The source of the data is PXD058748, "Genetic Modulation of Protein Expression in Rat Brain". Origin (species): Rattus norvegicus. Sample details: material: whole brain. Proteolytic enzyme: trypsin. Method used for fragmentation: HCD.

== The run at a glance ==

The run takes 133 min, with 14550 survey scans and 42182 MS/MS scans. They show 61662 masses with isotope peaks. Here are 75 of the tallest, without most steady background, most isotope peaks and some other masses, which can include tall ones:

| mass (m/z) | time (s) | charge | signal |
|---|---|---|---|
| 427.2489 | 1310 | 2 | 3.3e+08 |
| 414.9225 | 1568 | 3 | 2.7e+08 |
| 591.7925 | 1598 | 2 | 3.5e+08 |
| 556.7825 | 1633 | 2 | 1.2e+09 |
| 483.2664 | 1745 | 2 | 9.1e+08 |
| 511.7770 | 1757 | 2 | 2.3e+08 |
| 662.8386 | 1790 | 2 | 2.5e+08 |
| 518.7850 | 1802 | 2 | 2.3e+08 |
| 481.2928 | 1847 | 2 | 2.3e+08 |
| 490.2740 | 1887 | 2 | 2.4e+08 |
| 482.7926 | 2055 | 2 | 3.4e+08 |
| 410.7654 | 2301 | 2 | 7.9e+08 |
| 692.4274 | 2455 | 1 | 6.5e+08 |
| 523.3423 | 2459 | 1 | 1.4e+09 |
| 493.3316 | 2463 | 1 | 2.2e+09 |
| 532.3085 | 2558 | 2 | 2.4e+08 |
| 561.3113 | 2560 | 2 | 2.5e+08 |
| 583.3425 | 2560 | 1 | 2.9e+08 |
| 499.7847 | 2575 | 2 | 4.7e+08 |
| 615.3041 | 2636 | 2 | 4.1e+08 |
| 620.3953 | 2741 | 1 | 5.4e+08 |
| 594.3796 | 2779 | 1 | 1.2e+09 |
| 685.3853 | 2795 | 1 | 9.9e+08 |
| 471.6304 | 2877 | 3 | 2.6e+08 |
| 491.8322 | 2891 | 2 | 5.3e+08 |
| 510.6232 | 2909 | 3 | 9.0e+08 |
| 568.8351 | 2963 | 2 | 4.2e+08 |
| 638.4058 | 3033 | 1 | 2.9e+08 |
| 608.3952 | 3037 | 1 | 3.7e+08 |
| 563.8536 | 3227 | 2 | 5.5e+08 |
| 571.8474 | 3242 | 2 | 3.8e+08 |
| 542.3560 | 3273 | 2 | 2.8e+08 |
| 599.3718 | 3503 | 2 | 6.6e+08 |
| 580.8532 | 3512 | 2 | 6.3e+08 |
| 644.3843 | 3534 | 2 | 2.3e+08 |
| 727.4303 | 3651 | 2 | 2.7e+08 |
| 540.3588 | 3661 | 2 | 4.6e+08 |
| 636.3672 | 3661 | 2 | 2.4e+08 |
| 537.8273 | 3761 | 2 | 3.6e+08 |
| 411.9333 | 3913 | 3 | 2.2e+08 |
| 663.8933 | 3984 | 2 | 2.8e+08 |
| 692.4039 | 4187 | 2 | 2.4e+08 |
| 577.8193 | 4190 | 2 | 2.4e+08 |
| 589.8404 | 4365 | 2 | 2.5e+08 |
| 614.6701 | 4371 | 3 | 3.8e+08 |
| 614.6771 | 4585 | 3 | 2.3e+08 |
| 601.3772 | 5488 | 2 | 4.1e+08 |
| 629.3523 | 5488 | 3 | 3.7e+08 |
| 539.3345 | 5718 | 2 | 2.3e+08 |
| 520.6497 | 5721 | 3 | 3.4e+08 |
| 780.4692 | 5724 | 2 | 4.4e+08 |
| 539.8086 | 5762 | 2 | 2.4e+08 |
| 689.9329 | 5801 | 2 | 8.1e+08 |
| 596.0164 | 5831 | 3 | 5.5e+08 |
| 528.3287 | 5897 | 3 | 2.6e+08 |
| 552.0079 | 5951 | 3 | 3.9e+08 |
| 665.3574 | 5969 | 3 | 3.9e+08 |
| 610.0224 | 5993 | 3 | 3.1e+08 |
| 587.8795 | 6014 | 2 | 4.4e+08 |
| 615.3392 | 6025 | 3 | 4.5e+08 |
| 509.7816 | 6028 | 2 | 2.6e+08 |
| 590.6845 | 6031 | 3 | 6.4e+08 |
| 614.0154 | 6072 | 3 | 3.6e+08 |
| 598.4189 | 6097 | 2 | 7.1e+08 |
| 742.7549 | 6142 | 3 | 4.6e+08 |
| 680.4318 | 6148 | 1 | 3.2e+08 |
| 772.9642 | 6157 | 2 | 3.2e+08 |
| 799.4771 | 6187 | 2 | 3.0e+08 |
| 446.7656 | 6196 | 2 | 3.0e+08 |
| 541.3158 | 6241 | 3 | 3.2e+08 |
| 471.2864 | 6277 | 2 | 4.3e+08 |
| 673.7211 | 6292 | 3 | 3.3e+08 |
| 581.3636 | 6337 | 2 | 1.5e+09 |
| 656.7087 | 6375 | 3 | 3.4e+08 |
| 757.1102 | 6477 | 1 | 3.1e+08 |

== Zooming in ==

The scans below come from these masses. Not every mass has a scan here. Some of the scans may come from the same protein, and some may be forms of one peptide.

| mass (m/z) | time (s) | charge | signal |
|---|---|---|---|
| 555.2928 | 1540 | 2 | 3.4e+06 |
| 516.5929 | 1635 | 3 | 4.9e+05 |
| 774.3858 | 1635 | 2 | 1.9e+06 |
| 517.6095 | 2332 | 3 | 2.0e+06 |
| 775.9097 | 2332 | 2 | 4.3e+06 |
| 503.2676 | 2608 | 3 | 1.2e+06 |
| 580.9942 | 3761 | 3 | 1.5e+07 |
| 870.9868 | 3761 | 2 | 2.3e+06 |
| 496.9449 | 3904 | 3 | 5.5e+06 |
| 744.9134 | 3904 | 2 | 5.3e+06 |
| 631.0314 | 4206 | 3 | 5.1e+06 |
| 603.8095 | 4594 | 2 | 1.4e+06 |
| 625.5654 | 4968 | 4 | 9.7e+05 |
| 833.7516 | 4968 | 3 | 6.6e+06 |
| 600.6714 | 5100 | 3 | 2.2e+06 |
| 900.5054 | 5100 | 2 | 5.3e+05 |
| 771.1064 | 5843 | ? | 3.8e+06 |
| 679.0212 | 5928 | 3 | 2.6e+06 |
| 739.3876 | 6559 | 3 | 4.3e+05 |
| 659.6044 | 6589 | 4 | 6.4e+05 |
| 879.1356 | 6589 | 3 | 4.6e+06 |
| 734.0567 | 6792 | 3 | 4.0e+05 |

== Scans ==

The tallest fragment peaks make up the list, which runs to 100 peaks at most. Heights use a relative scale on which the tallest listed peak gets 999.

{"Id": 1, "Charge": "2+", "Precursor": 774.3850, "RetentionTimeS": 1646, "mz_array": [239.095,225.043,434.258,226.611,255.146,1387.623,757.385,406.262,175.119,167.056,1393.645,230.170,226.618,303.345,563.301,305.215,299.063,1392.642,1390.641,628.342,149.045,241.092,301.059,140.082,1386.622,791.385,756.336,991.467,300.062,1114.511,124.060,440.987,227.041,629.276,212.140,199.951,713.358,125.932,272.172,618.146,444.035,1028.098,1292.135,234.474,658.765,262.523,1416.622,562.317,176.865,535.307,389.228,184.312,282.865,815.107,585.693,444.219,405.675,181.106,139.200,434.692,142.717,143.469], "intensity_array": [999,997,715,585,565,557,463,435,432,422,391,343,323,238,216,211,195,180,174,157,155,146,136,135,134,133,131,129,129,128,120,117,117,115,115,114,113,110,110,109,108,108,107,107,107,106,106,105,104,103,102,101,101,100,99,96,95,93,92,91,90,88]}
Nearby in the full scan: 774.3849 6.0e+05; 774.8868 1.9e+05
Peptide: [TMTpro]-EQNDEASPTPR - high, 99%
Explained peaks: 175.12 y1, 255.15 y2-NH3, 272.17 y2, 305.22 whole tag, 406.26 a1, 434.26 b1, 562.32 b2, 628.34 y6, 757.39 y7, 791.39 b4, 991.47 b6, 1114.51 y10

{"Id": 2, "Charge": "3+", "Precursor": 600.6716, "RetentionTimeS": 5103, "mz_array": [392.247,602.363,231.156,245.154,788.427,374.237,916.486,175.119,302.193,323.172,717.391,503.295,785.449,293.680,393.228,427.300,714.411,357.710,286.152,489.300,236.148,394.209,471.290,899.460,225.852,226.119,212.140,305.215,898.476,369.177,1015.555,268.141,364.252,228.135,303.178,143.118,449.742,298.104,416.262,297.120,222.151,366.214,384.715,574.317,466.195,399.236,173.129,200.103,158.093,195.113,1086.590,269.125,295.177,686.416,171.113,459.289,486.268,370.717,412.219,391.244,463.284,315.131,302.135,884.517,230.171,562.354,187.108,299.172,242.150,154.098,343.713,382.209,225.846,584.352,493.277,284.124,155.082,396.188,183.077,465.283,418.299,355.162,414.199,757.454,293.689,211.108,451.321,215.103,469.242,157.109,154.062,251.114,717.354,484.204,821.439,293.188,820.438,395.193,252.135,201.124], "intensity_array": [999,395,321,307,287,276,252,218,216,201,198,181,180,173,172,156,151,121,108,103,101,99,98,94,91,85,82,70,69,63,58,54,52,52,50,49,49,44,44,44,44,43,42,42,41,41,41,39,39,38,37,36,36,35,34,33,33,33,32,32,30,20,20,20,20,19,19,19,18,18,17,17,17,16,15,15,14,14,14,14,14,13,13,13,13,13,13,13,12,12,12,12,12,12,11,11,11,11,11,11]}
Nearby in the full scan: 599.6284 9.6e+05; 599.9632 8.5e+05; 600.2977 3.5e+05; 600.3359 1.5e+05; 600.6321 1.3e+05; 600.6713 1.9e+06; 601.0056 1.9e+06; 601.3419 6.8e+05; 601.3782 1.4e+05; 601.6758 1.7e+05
Peptide: [TMTpro]-SPPQAVQADVSLQR - high, 99%
Explained peaks: 143.12 int AV-CO, 157.11 y1-H2O, 158.09 y1-NH3, 171.11 int AV, 173.13 int SL-CO, 175.12 y1, 187.11 int VS, 195.11 int PP, 200.10 int QA, 201.12 int SL, 215.10 int DV, 226.12 int PQ, 228.14 int VQ, 242.15 int LQ, 284.12 int DVS-H2O, 286.15 y2-NH3, 299.17 int QAV, 302.14 int DVS, 303.18 y2, 305.22 whole tag, 315.13 int QAD, 323.17 int PPQ, 364.25 a1, 392.25 b1, 394.21 int PPQA, 399.24 y3-NH3, 414.20 int VQAD, 416.26 y3, 449.74 y8-H2O^2, 471.29 b2-H2O, 486.27 y4-NH3, 489.30 b2, 493.28 int PPQAV, 503.30 y4, 584.35 y5-H2O, 602.36 y5, 686.42 a4, 714.41 b4, 717.39 y6, 757.45 a5, 785.45 b5, 788.43 y7, 884.52 b6, 898.48 y8-H2O, 899.46 y8-NH3, 916.49 y8, 1015.56 y9, 1086.59 y10

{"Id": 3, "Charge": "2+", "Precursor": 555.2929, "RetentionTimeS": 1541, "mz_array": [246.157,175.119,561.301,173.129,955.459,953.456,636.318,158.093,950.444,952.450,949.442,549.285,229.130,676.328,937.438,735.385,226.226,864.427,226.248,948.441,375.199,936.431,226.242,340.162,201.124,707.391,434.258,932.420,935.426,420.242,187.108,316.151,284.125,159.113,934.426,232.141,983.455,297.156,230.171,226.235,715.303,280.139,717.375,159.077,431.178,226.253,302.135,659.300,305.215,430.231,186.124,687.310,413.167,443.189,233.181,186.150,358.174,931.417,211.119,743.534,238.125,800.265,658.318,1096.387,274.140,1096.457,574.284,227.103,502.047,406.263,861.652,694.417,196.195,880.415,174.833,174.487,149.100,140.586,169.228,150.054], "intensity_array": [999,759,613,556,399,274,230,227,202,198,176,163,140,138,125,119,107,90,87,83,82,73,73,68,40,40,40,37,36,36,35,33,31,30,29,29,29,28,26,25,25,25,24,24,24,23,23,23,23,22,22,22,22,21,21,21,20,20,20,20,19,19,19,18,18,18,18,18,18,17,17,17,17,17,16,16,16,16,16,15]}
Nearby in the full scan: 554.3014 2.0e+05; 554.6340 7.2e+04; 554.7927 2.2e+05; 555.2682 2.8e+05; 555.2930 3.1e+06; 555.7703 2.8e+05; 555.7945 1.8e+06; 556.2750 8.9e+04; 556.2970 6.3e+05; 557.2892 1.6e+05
Peptide: [TMTpro]-EDSVEAR - fairly high, 95%
Explained peaks: 158.09 y1-NH3, 159.11 int SV-CO, 175.12 y1, 187.11 int SV, 229.13 y2-NH3, 246.16 y2, 284.13 int DSV-H2O, 302.14 int DSV, 305.22 whole tag, 316.15 int SVE, 358.17 y3-NH3, 375.20 y3, 406.26 a1, 431.18 int DSVE, 434.26 b1, 549.29 b2, 561.30 y5, 636.32 b3, 658.32 y6-H2O, 659.30 y6-NH3, 676.33 y6, 707.39 a4, 717.38 b4-H2O, 735.39 b4, 864.43 b5

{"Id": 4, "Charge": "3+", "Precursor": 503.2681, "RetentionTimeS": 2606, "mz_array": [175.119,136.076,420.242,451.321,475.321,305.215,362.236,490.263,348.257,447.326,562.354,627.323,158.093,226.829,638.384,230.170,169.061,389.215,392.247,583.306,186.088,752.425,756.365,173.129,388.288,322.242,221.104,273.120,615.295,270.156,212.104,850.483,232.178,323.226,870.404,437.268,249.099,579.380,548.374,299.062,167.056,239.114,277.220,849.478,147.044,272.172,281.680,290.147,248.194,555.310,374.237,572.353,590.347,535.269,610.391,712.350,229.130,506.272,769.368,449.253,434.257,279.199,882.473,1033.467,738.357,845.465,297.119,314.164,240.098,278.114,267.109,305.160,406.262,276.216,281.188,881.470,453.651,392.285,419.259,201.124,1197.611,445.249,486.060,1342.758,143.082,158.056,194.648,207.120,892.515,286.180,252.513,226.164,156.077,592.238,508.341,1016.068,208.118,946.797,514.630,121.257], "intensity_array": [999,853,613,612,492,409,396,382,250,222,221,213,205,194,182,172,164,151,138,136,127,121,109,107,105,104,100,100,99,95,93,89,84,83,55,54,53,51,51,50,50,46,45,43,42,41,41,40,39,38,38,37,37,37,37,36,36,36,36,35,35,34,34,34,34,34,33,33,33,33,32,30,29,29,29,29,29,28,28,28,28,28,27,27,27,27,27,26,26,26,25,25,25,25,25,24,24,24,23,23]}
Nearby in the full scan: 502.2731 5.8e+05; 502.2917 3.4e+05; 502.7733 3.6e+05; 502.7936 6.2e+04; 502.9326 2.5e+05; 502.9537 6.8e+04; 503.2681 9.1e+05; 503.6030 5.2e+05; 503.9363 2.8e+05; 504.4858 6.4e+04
Peptide: [TMTpro]-GLYNEHTVDR - high, 99%
Explained peaks: 136.08 immonium Y, 158.09 y1-NH3, 173.13 int TV-CO, 175.12 y1, 201.12 int TV, 221.10 int HT-H2O, 239.11 int HT, 249.10 int EH-H2O, 267.11 int EH, 273.12 y2-NH3, 278.11 int YN, 290.15 y2, 305.16 y5-H2O^2, 305.22 whole tag, 314.16 y5^2, 362.24 b1, 389.22 y3, 447.33 a2, 475.32 b2, 490.26 y4, 610.39 a3, 627.32 y5, 638.38 b3, 738.36 y6-H2O, 752.43 b4, 756.37 y6, 870.40 y7, 881.47 b5, 1033.47 y8

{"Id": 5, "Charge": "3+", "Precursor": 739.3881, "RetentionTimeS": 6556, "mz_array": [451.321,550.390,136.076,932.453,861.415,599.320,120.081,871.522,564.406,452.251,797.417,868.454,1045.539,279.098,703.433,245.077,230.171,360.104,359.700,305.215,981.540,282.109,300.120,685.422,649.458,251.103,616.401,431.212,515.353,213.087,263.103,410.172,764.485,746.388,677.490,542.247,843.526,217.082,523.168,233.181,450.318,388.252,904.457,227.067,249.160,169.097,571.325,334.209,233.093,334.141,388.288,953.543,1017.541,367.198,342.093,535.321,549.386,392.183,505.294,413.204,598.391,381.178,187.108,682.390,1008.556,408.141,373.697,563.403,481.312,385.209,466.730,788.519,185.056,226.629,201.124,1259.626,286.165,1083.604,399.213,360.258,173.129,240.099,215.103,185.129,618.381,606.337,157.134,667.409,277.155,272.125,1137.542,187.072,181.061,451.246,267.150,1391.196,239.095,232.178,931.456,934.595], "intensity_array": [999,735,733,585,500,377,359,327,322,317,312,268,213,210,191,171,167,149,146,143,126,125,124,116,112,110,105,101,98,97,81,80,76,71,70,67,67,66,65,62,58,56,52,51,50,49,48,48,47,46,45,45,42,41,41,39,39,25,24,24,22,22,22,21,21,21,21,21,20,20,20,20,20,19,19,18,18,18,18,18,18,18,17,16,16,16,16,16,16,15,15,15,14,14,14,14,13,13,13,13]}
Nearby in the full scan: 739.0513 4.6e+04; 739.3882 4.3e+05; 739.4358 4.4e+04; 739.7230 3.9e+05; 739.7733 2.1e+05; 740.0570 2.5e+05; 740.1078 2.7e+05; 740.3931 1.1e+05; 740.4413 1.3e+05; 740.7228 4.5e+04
Peptide: [TMTpro]-M[Oxidation]FFDALYDEDVVK[TMTpro] - high, 99%
Explained peaks: 120.08 immonium F, 136.08 immonium Y, 157.13 int AL-CO, 185.13 int AL, 187.07 int DA, 187.11 int DV-CO, 215.10 int DV, 217.08 int DE-CO, 227.07 int DE-H2O, 245.08 int DE, 249.16 int LY-CO, 251.10 int YD-CO, 263.10 int FD, 277.16 int LY, 279.10 int YD, 305.22 whole tag, 334.14 int FDA, 342.09 int DED-H2O, 360.10 int DED, 392.18 int LYD, 408.14 int YDE, 410.17 int FFD, 451.32 y1, 452.25 b1, 523.17 int YDED, 535.32 b2-CH4SO, 550.39 y2, 571.33 a2, 599.32 b2, 649.46 y3, 682.39 b3-CH4SO, 746.39 b3, 764.49 y4, 797.42 b4-CH4SO, 861.42 b4, 868.45 b5-CH4SO, 904.46 a5, 932.45 b5, 981.54 b6-CH4SO, 1008.56 y6, 1017.54 a6, 1045.54 b6, 1259.63 b8-CH4SO

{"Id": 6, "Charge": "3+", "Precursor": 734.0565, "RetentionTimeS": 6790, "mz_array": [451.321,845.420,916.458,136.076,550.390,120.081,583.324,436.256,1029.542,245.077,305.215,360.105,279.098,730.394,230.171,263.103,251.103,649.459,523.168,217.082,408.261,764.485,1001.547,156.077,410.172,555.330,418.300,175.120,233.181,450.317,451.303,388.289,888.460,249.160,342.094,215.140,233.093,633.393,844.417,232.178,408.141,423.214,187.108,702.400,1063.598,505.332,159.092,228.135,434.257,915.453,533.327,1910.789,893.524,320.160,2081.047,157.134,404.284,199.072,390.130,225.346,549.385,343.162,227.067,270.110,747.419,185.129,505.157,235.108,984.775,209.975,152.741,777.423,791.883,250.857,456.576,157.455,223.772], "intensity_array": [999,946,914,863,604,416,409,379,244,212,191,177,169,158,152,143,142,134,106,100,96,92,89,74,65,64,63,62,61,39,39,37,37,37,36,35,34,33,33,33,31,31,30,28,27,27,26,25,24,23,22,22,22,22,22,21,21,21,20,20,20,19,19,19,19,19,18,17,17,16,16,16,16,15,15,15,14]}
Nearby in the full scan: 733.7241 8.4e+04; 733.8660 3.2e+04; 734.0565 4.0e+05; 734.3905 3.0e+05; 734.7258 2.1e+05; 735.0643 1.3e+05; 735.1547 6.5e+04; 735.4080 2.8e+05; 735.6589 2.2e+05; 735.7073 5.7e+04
Against scan 5, this peptide measures about 15.99 Da lighter. Shared peaks include scan 5's y1, y2, y3 and y4. Moved by the same mass: scan 5's b1 to 436.26, b2 to 583.32, b3 to 730.39, b4 to 845.42, b5 to 916.46.
Peptide: [TMTpro]-MFFDALYDEDVVK[TMTpro] - high, 99%
Explained peaks: 120.08 immonium F, 136.08 immonium Y, 157.13 int AL-CO, 185.13 int AL, 217.08 int DE-CO, 227.07 int DE-H2O, 235.11 int FD-CO, 245.08 int DE, 251.10 int YD-CO, 263.10 int FD, 279.10 int YD, 305.22 whole tag, 342.09 int DED-H2O, 360.11 int DED, 390.13 int YDE-H2O, 408.14 int YDE, 408.26 a1, 410.17 int FFD, 436.26 b1, 451.32 y1, 523.17 int YDED, 550.39 y2, 555.33 a2, 583.32 b2, 649.46 y3, 702.40 a3, 730.39 b3, 764.49 y4, 845.42 b4, 888.46 a5, 893.52 y5, 916.46 b5, 1001.55 a6, 1029.54 b6

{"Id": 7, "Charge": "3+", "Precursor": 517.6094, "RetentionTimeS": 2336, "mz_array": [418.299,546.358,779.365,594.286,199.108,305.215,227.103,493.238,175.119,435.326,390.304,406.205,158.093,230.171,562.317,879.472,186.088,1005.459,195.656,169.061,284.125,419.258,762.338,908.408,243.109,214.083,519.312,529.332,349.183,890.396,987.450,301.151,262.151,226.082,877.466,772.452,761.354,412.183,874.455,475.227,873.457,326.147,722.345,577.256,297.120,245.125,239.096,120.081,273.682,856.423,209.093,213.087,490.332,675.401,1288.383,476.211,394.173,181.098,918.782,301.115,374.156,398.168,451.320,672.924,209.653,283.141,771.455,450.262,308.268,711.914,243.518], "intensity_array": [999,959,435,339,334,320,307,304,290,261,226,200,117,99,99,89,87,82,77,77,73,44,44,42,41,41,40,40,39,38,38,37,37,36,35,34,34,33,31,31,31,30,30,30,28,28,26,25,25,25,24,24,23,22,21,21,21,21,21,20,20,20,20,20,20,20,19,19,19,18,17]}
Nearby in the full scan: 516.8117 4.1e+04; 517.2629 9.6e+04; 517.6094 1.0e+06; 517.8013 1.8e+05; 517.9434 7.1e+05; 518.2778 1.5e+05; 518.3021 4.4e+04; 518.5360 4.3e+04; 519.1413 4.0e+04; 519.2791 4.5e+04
Peptide: [TMTpro]-LQPEGQTSGSSR - high, 99%
Explained peaks: 158.09 y1-NH3, 175.12 y1, 186.09 int GQ, 199.11 int PE-CO, 209.09 int PE-H2O, 227.10 int PE, 245.13 y2-NH3, 262.15 y2, 284.13 int PEG, 305.22 whole tag, 349.18 y3, 390.30 a1, 406.21 y4, 412.18 int QPEG, 418.30 b1, 475.23 y5-H2O, 476.21 y5-NH3, 493.24 y5, 529.33 b2-NH3, 546.36 b2, 577.26 y6-NH3, 594.29 y6, 722.35 y7, 761.35 y8-H2O, 762.34 y8-NH3, 772.45 b4, 779.37 y8, 890.40 y9-H2O, 908.41 y9, 987.45 y10-H2O, 1005.46 y10

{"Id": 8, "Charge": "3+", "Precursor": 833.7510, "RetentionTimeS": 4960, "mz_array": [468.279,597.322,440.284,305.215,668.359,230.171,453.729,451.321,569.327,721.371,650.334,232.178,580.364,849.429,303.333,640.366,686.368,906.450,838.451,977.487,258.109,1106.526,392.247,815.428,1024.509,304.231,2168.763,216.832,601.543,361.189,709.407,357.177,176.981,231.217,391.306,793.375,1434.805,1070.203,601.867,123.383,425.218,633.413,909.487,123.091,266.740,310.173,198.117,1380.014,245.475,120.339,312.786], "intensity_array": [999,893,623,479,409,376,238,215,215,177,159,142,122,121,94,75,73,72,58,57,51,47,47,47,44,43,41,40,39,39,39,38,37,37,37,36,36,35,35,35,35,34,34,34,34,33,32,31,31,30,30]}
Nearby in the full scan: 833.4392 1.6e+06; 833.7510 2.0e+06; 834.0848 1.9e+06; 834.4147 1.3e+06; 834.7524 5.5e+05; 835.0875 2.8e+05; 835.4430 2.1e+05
Peptide: [TMTpro]-SEEAQGAEQLQDAEEEK[TMTpro] - high, 99%
Explained peaks: 305.22 whole tag, 392.25 b1, 451.32 y1, 580.36 y2, 650.33 b3, 709.41 y3, 721.37 b4, 838.45 y4, 849.43 b5, 906.45 b6, 909.49 y5, 977.49 b7, 1024.51 y6, 1106.53 b8

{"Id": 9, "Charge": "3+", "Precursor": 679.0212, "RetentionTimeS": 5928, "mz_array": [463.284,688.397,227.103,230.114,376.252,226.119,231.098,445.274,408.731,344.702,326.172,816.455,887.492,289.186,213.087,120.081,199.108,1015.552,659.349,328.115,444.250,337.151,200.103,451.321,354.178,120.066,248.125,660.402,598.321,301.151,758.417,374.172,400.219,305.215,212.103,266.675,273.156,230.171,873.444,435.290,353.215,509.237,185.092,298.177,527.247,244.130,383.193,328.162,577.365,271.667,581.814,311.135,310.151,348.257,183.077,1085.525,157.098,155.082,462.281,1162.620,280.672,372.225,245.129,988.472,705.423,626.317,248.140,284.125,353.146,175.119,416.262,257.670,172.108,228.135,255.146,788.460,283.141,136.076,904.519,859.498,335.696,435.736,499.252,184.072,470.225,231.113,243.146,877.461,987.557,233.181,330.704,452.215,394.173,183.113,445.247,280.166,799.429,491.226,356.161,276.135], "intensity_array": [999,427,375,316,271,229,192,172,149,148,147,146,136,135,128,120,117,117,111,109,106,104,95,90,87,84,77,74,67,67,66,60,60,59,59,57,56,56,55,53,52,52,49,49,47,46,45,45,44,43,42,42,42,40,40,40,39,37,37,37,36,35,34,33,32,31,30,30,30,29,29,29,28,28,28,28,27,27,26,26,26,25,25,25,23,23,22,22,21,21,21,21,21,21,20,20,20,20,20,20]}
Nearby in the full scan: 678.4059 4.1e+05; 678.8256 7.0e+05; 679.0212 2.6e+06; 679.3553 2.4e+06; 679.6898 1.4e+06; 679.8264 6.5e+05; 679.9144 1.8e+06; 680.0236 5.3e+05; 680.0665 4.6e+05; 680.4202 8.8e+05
Peptide: [TMTpro]-ASPQQAQFPEVGSGVQT - high, 99%
Explained peaks: 120.07 y1, 120.08 immonium F, 157.10 int VG, 172.11 int QA-CO, 185.09 int SP, 199.11 int PE-CO, 200.10 int QA, 226.12 int PQ, 227.10 int PE, 228.14 int VQ, 230.11 y2-H2O, 231.10 y2-NH3, 244.13 int VGS, 245.13 int FP, 248.13 y2, 248.14 int QF-CO, 276.14 int QF, 301.15 int VGSG, 305.22 whole tag, 326.17 int PEV, 328.16 int QQA, 348.26 a1, 354.18 int PQQ, 356.16 int FPE-H2O, 374.17 int FPE, 376.25 b1, 383.19 int PEVG, 435.29 a2, 445.27 b2-H2O, 463.28 b2, 470.23 int PEVGS, 527.25 int PEVGSG, 660.40 a4, 688.40 b4, 788.46 a5, 799.43 b5-NH3, 816.46 b5, 859.50 a6, 887.49 b6, 987.56 a7, 1015.55 b7, 1162.62 b8

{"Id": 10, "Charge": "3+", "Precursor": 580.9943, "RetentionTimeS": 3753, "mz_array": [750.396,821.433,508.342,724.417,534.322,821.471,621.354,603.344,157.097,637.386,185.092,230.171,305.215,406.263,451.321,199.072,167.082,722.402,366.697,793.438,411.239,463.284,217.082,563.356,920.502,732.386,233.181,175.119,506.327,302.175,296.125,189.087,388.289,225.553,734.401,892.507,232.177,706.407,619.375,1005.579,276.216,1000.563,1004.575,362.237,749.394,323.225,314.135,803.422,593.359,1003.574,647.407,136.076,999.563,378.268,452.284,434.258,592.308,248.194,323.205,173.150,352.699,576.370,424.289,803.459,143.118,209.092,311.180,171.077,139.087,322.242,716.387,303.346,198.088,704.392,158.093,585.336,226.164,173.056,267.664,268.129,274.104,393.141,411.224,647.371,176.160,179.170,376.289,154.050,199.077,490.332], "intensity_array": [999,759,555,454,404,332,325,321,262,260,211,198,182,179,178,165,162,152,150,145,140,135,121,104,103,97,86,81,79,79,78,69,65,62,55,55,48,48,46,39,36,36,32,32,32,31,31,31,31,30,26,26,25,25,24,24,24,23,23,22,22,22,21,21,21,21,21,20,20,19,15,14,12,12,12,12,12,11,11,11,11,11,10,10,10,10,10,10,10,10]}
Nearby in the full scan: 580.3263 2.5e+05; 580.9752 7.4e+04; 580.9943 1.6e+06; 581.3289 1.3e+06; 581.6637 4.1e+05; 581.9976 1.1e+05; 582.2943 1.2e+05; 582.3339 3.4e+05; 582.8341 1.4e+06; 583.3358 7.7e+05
Peptide: [TMTpro]-TGASEAVPSEGK[TMTpro] - high, 99%
Explained peaks: 157.10 int PS-CO, 167.08 int PS-H2O, 185.09 int PS, 189.09 int SE-CO, 199.07 int SE-H2O, 217.08 int SE, 226.16 y1^2, 274.10 int SEG, 296.13 int PSE-H2O, 305.22 whole tag, 314.14 int PSE, 378.27 a1, 406.26 b1, 411.24 y5^2, 451.32 y1, 463.28 b2, 490.33 y2-H2O, 506.33 a3, 508.34 y2, 534.32 b3, 593.36 a4, 603.34 b4-H2O, 619.38 y3-H2O, 621.35 b4, 637.39 y3, 706.41 y4-H2O, 722.40 a5, 724.42 y4, 732.39 b5-H2O, 750.40 b5, 793.44 a6, 803.42 b6-H2O, 803.46 y5-H2O, 821.43 b6, 821.47 y5, 892.51 a7, 920.50 b7

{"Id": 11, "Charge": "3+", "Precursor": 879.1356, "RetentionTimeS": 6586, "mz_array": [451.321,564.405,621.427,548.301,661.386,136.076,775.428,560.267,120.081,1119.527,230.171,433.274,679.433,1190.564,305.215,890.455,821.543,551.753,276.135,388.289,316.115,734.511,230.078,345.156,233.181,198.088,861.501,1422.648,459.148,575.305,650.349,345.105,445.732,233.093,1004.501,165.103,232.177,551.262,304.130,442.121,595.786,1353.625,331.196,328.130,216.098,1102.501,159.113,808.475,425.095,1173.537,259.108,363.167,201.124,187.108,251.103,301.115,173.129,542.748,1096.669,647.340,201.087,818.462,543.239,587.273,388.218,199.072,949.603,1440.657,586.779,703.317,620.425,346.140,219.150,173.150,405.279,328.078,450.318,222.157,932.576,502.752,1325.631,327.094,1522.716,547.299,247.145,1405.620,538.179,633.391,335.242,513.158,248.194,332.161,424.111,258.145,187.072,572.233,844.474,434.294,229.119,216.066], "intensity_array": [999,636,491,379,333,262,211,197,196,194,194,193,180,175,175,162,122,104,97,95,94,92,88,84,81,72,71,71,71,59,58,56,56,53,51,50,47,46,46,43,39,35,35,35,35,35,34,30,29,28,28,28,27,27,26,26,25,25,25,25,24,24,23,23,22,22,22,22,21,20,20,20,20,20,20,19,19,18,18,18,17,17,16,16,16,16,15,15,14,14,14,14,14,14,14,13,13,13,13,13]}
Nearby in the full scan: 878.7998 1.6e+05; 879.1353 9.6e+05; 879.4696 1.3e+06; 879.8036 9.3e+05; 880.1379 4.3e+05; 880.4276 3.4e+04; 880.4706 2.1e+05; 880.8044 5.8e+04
Peptide: [TMTpro]-QDLNDNDAYSVFQSIGLK[TMTpro] - high, 99%
Explained peaks: 120.08 immonium F, 136.08 immonium Y, 159.11 int SV-CO, 173.13 int SI-CO, 187.07 int DA, 187.11 int SV, 198.09 int QS-H2O, 201.12 int SI, 216.10 int QS, 219.15 int VF-CO, 229.12 int DL, 230.08 int ND, 233.09 int YS-H2O, 247.15 int VF, 251.10 int YS, 258.15 int SIG, 276.14 int FQ, 301.12 int NDA, 305.22 whole tag, 345.11 int DND, 345.16 int FQS-H2O, 363.17 int FQS, 405.28 a1, 433.27 b1, 434.29 y1-NH3, 451.32 y1, 459.15 int NDND, 548.30 b2, 564.41 y2, 621.43 y3, 633.39 a3, 661.39 b3, 734.51 y4, 775.43 b4, 821.54 y5, 890.46 b5, 932.58 y6-NH3, 949.60 y6, 1004.50 b6, 1096.67 y7, 1102.50 b7-NH3, 1119.53 b7, 1173.54 b8-NH3, 1190.56 b8, 1325.63 a9, 1353.63 b9, 1422.65 b10-H2O, 1440.66 b10

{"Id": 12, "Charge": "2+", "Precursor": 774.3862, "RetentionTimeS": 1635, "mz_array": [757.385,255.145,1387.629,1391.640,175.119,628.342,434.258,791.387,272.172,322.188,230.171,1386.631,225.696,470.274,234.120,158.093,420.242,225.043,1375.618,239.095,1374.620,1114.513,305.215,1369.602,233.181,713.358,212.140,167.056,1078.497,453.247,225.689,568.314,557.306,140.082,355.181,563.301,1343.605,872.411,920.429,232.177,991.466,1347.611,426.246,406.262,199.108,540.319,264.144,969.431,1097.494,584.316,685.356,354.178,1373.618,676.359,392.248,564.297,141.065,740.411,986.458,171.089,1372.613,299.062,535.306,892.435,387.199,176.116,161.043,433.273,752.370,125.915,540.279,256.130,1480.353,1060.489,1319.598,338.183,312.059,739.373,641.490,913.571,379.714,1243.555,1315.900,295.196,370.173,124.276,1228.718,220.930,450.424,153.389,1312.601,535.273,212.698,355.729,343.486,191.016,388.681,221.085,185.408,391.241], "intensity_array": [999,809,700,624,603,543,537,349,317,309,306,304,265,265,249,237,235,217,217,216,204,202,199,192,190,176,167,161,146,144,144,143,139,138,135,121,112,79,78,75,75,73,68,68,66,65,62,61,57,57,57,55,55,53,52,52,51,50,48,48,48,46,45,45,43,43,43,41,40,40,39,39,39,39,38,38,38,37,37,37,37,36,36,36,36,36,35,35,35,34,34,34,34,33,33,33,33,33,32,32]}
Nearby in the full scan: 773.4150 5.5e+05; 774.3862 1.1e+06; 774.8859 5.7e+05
The same precursor as scan 1 and at about the same time. Shared peaks include scan 1's b1, b4, b6, y1, y2, y6, y7 and y10.
Peptide: [TMTpro]-EQNDEASPTPR - high, 99%
Explained peaks: 158.09 y1-NH3, 175.12 y1, 199.11 int PT, 255.15 y2-NH3, 256.13 int ASP, 272.17 y2, 305.22 whole tag, 406.26 a1, 434.26 b1, 453.25 y4-NH3, 470.27 y4, 540.28 y5-NH3, 557.31 y5, 628.34 y6, 676.36 b3, 739.37 y7-H2O, 757.39 y7, 791.39 b4, 872.41 y8, 892.44 a5, 920.43 b5, 969.43 y9-NH3, 986.46 y9, 991.47 b6, 1060.49 b7-H2O, 1078.50 b7, 1097.49 y10-NH3, 1114.51 y10

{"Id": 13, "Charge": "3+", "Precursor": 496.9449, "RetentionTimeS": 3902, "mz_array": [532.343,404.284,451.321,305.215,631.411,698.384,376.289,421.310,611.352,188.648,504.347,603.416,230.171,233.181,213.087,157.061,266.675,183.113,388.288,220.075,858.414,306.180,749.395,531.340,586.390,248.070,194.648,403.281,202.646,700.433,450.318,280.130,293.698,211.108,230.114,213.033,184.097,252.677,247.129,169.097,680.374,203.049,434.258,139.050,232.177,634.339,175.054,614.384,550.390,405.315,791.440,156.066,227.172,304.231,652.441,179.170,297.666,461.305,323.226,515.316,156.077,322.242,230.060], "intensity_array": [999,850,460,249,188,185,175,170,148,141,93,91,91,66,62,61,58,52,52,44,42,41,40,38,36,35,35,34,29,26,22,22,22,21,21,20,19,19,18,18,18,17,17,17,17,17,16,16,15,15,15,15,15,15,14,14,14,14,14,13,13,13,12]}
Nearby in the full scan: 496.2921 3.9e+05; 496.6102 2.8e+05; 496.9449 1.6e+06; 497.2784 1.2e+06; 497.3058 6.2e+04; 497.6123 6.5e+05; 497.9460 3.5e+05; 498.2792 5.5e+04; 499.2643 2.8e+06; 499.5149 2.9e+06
Peptide: [TMTpro]-VQVC[Carbamidomethyl]SC[Carbamidomethyl]K[TMTpro] - high, 99%
Explained peaks: 220.08 int C[Carbamidomethyl]S-CO, 230.06 int C[Carbamidomethyl]S-H2O, 248.07 int C[Carbamidomethyl]S, 297.67 y2-NH3^2, 305.22 whole tag, 306.18 y2^2, 376.29 a1, 404.28 b1, 451.32 y1, 504.35 a2, 515.32 b2-NH3, 532.34 b2, 603.42 a3, 611.35 y2, 614.38 b3-NH3, 631.41 b3, 680.37 y3-H2O, 698.38 y3, 791.44 b4, 858.41 y4

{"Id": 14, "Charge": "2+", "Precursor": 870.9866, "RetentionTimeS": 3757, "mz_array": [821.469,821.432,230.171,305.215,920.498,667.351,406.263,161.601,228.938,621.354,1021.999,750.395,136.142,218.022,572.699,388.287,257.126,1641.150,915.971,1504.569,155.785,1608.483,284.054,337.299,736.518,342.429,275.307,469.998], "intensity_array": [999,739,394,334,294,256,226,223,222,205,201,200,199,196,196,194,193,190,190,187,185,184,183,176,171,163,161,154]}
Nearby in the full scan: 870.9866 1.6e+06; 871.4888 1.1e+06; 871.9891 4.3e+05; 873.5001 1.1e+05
Same neutral mass as scan 10, at another charge and at about the same time. Recurring here: scan 10's b1, b4, b5, b6, b7 and y5.
Peptide: [TMTpro]-TGASEAVPSEGK[TMTpro] - fairly high, 90%
Explained peaks: 305.22 whole tag, 406.26 b1, 621.35 b4, 750.40 b5, 821.43 b6, 821.47 y5, 920.50 b7

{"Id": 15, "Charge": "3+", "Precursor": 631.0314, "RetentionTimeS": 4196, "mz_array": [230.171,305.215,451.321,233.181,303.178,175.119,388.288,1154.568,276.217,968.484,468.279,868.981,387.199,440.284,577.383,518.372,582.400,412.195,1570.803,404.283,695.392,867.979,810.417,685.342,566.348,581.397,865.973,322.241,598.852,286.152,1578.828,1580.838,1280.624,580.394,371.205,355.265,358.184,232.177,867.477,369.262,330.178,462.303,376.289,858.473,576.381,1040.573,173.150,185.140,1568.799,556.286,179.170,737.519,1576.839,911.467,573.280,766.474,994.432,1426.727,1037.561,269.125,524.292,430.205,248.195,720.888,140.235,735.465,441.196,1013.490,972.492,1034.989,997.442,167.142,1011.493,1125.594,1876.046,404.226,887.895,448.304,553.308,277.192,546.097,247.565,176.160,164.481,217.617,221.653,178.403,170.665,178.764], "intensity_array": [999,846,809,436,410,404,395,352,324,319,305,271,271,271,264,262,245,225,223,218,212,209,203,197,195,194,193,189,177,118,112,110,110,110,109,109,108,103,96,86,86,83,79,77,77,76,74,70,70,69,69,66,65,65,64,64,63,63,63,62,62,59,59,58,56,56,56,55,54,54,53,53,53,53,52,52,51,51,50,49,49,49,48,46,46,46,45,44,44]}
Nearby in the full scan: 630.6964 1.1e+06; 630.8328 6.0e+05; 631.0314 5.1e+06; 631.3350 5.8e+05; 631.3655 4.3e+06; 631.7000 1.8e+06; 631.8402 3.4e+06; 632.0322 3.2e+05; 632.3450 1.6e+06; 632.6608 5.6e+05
Peptide: [TMTpro]-K[TMTpro]WGTDEDK[TMTpro] - high, 99%
Explained peaks: 305.22 whole tag, 369.26 b1^2, 451.32 y1, 462.30 b2^2, 566.35 y2, 598.85 b5^2, 695.39 y3, 720.89 b7^2, 737.52 b1, 810.42 y4, 911.47 y5, 968.48 y6, 1154.57 y7

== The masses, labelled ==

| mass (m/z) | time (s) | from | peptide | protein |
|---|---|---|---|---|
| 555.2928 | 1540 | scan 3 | [TMTpro]-EDSVEAR | Chga |
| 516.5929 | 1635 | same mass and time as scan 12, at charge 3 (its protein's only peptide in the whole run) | [TMTpro]-EQNDEASPTPR | Tinagl1 (rests on one peptide) |
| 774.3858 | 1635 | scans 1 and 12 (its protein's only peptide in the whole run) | [TMTpro]-EQNDEASPTPR | Tinagl1 (rests on one peptide) |
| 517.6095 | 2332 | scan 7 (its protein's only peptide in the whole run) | [TMTpro]-LQPEGQTSGSSR | Ppfia3 (rests on one peptide) |
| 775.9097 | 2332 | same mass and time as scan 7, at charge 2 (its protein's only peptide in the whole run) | [TMTpro]-LQPEGQTSGSSR | Ppfia3 (rests on one peptide) |
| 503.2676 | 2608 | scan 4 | [TMTpro]-GLYNEHTVDR | Alkbh5 |
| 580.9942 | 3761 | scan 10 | [TMTpro]-TGASEAVPSEGK[TMTpro] | Chga |
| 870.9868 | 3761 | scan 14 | [TMTpro]-TGASEAVPSEGK[TMTpro] | Chga |
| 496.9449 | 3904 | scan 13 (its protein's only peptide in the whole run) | [TMTpro]-VQVC[Carbamidomethyl]SC[Carbamidomethyl]K[TMTpro] | Cdh13 (rests on one peptide) |
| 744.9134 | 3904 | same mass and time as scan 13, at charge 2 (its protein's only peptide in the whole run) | [TMTpro]-VQVC[Carbamidomethyl]SC[Carbamidomethyl]K[TMTpro] | Cdh13 (rests on one peptide) |
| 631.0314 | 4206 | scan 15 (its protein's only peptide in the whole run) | [TMTpro]-K[TMTpro]WGTDEDK[TMTpro] | Anxa3 (rests on one peptide) |
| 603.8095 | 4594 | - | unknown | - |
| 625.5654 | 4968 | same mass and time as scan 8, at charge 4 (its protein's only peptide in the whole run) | [TMTpro]-SEEAQGAEQLQDAEEEK[TMTpro] | Tmx4 (rests on one peptide) |
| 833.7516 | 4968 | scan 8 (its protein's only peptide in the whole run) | [TMTpro]-SEEAQGAEQLQDAEEEK[TMTpro] | Tmx4 (rests on one peptide) |
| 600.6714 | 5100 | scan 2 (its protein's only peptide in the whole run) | [TMTpro]-SPPQAVQADVSLQR | Ptprn (rests on one peptide) |
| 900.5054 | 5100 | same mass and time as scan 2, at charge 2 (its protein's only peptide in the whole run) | [TMTpro]-SPPQAVQADVSLQR | Ptprn (rests on one peptide) |
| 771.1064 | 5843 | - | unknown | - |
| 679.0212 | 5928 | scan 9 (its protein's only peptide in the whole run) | [TMTpro]-ASPQQAQFPEVGSGVQT | Pnkd (rests on one peptide) |
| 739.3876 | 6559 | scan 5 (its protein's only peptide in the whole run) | [TMTpro]-M[Oxidation]FFDALYDEDVVK[TMTpro] | Eif4g1 (rests on one peptide) |
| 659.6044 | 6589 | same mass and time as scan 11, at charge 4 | [TMTpro]-QDLNDNDAYSVFQSIGLK[TMTpro] | A1m |
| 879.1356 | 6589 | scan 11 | [TMTpro]-QDLNDNDAYSVFQSIGLK[TMTpro] | A1m |
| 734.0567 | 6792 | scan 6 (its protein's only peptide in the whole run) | [TMTpro]-MFFDALYDEDVVK[TMTpro] | Eif4g1 (rests on one peptide) |

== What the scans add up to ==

- Scans 3, 10 and 14: 2 peptides of Chromogranin-A (Chga, P10354). These scans cover residues 295-306 and 415-421 of its 466 residues.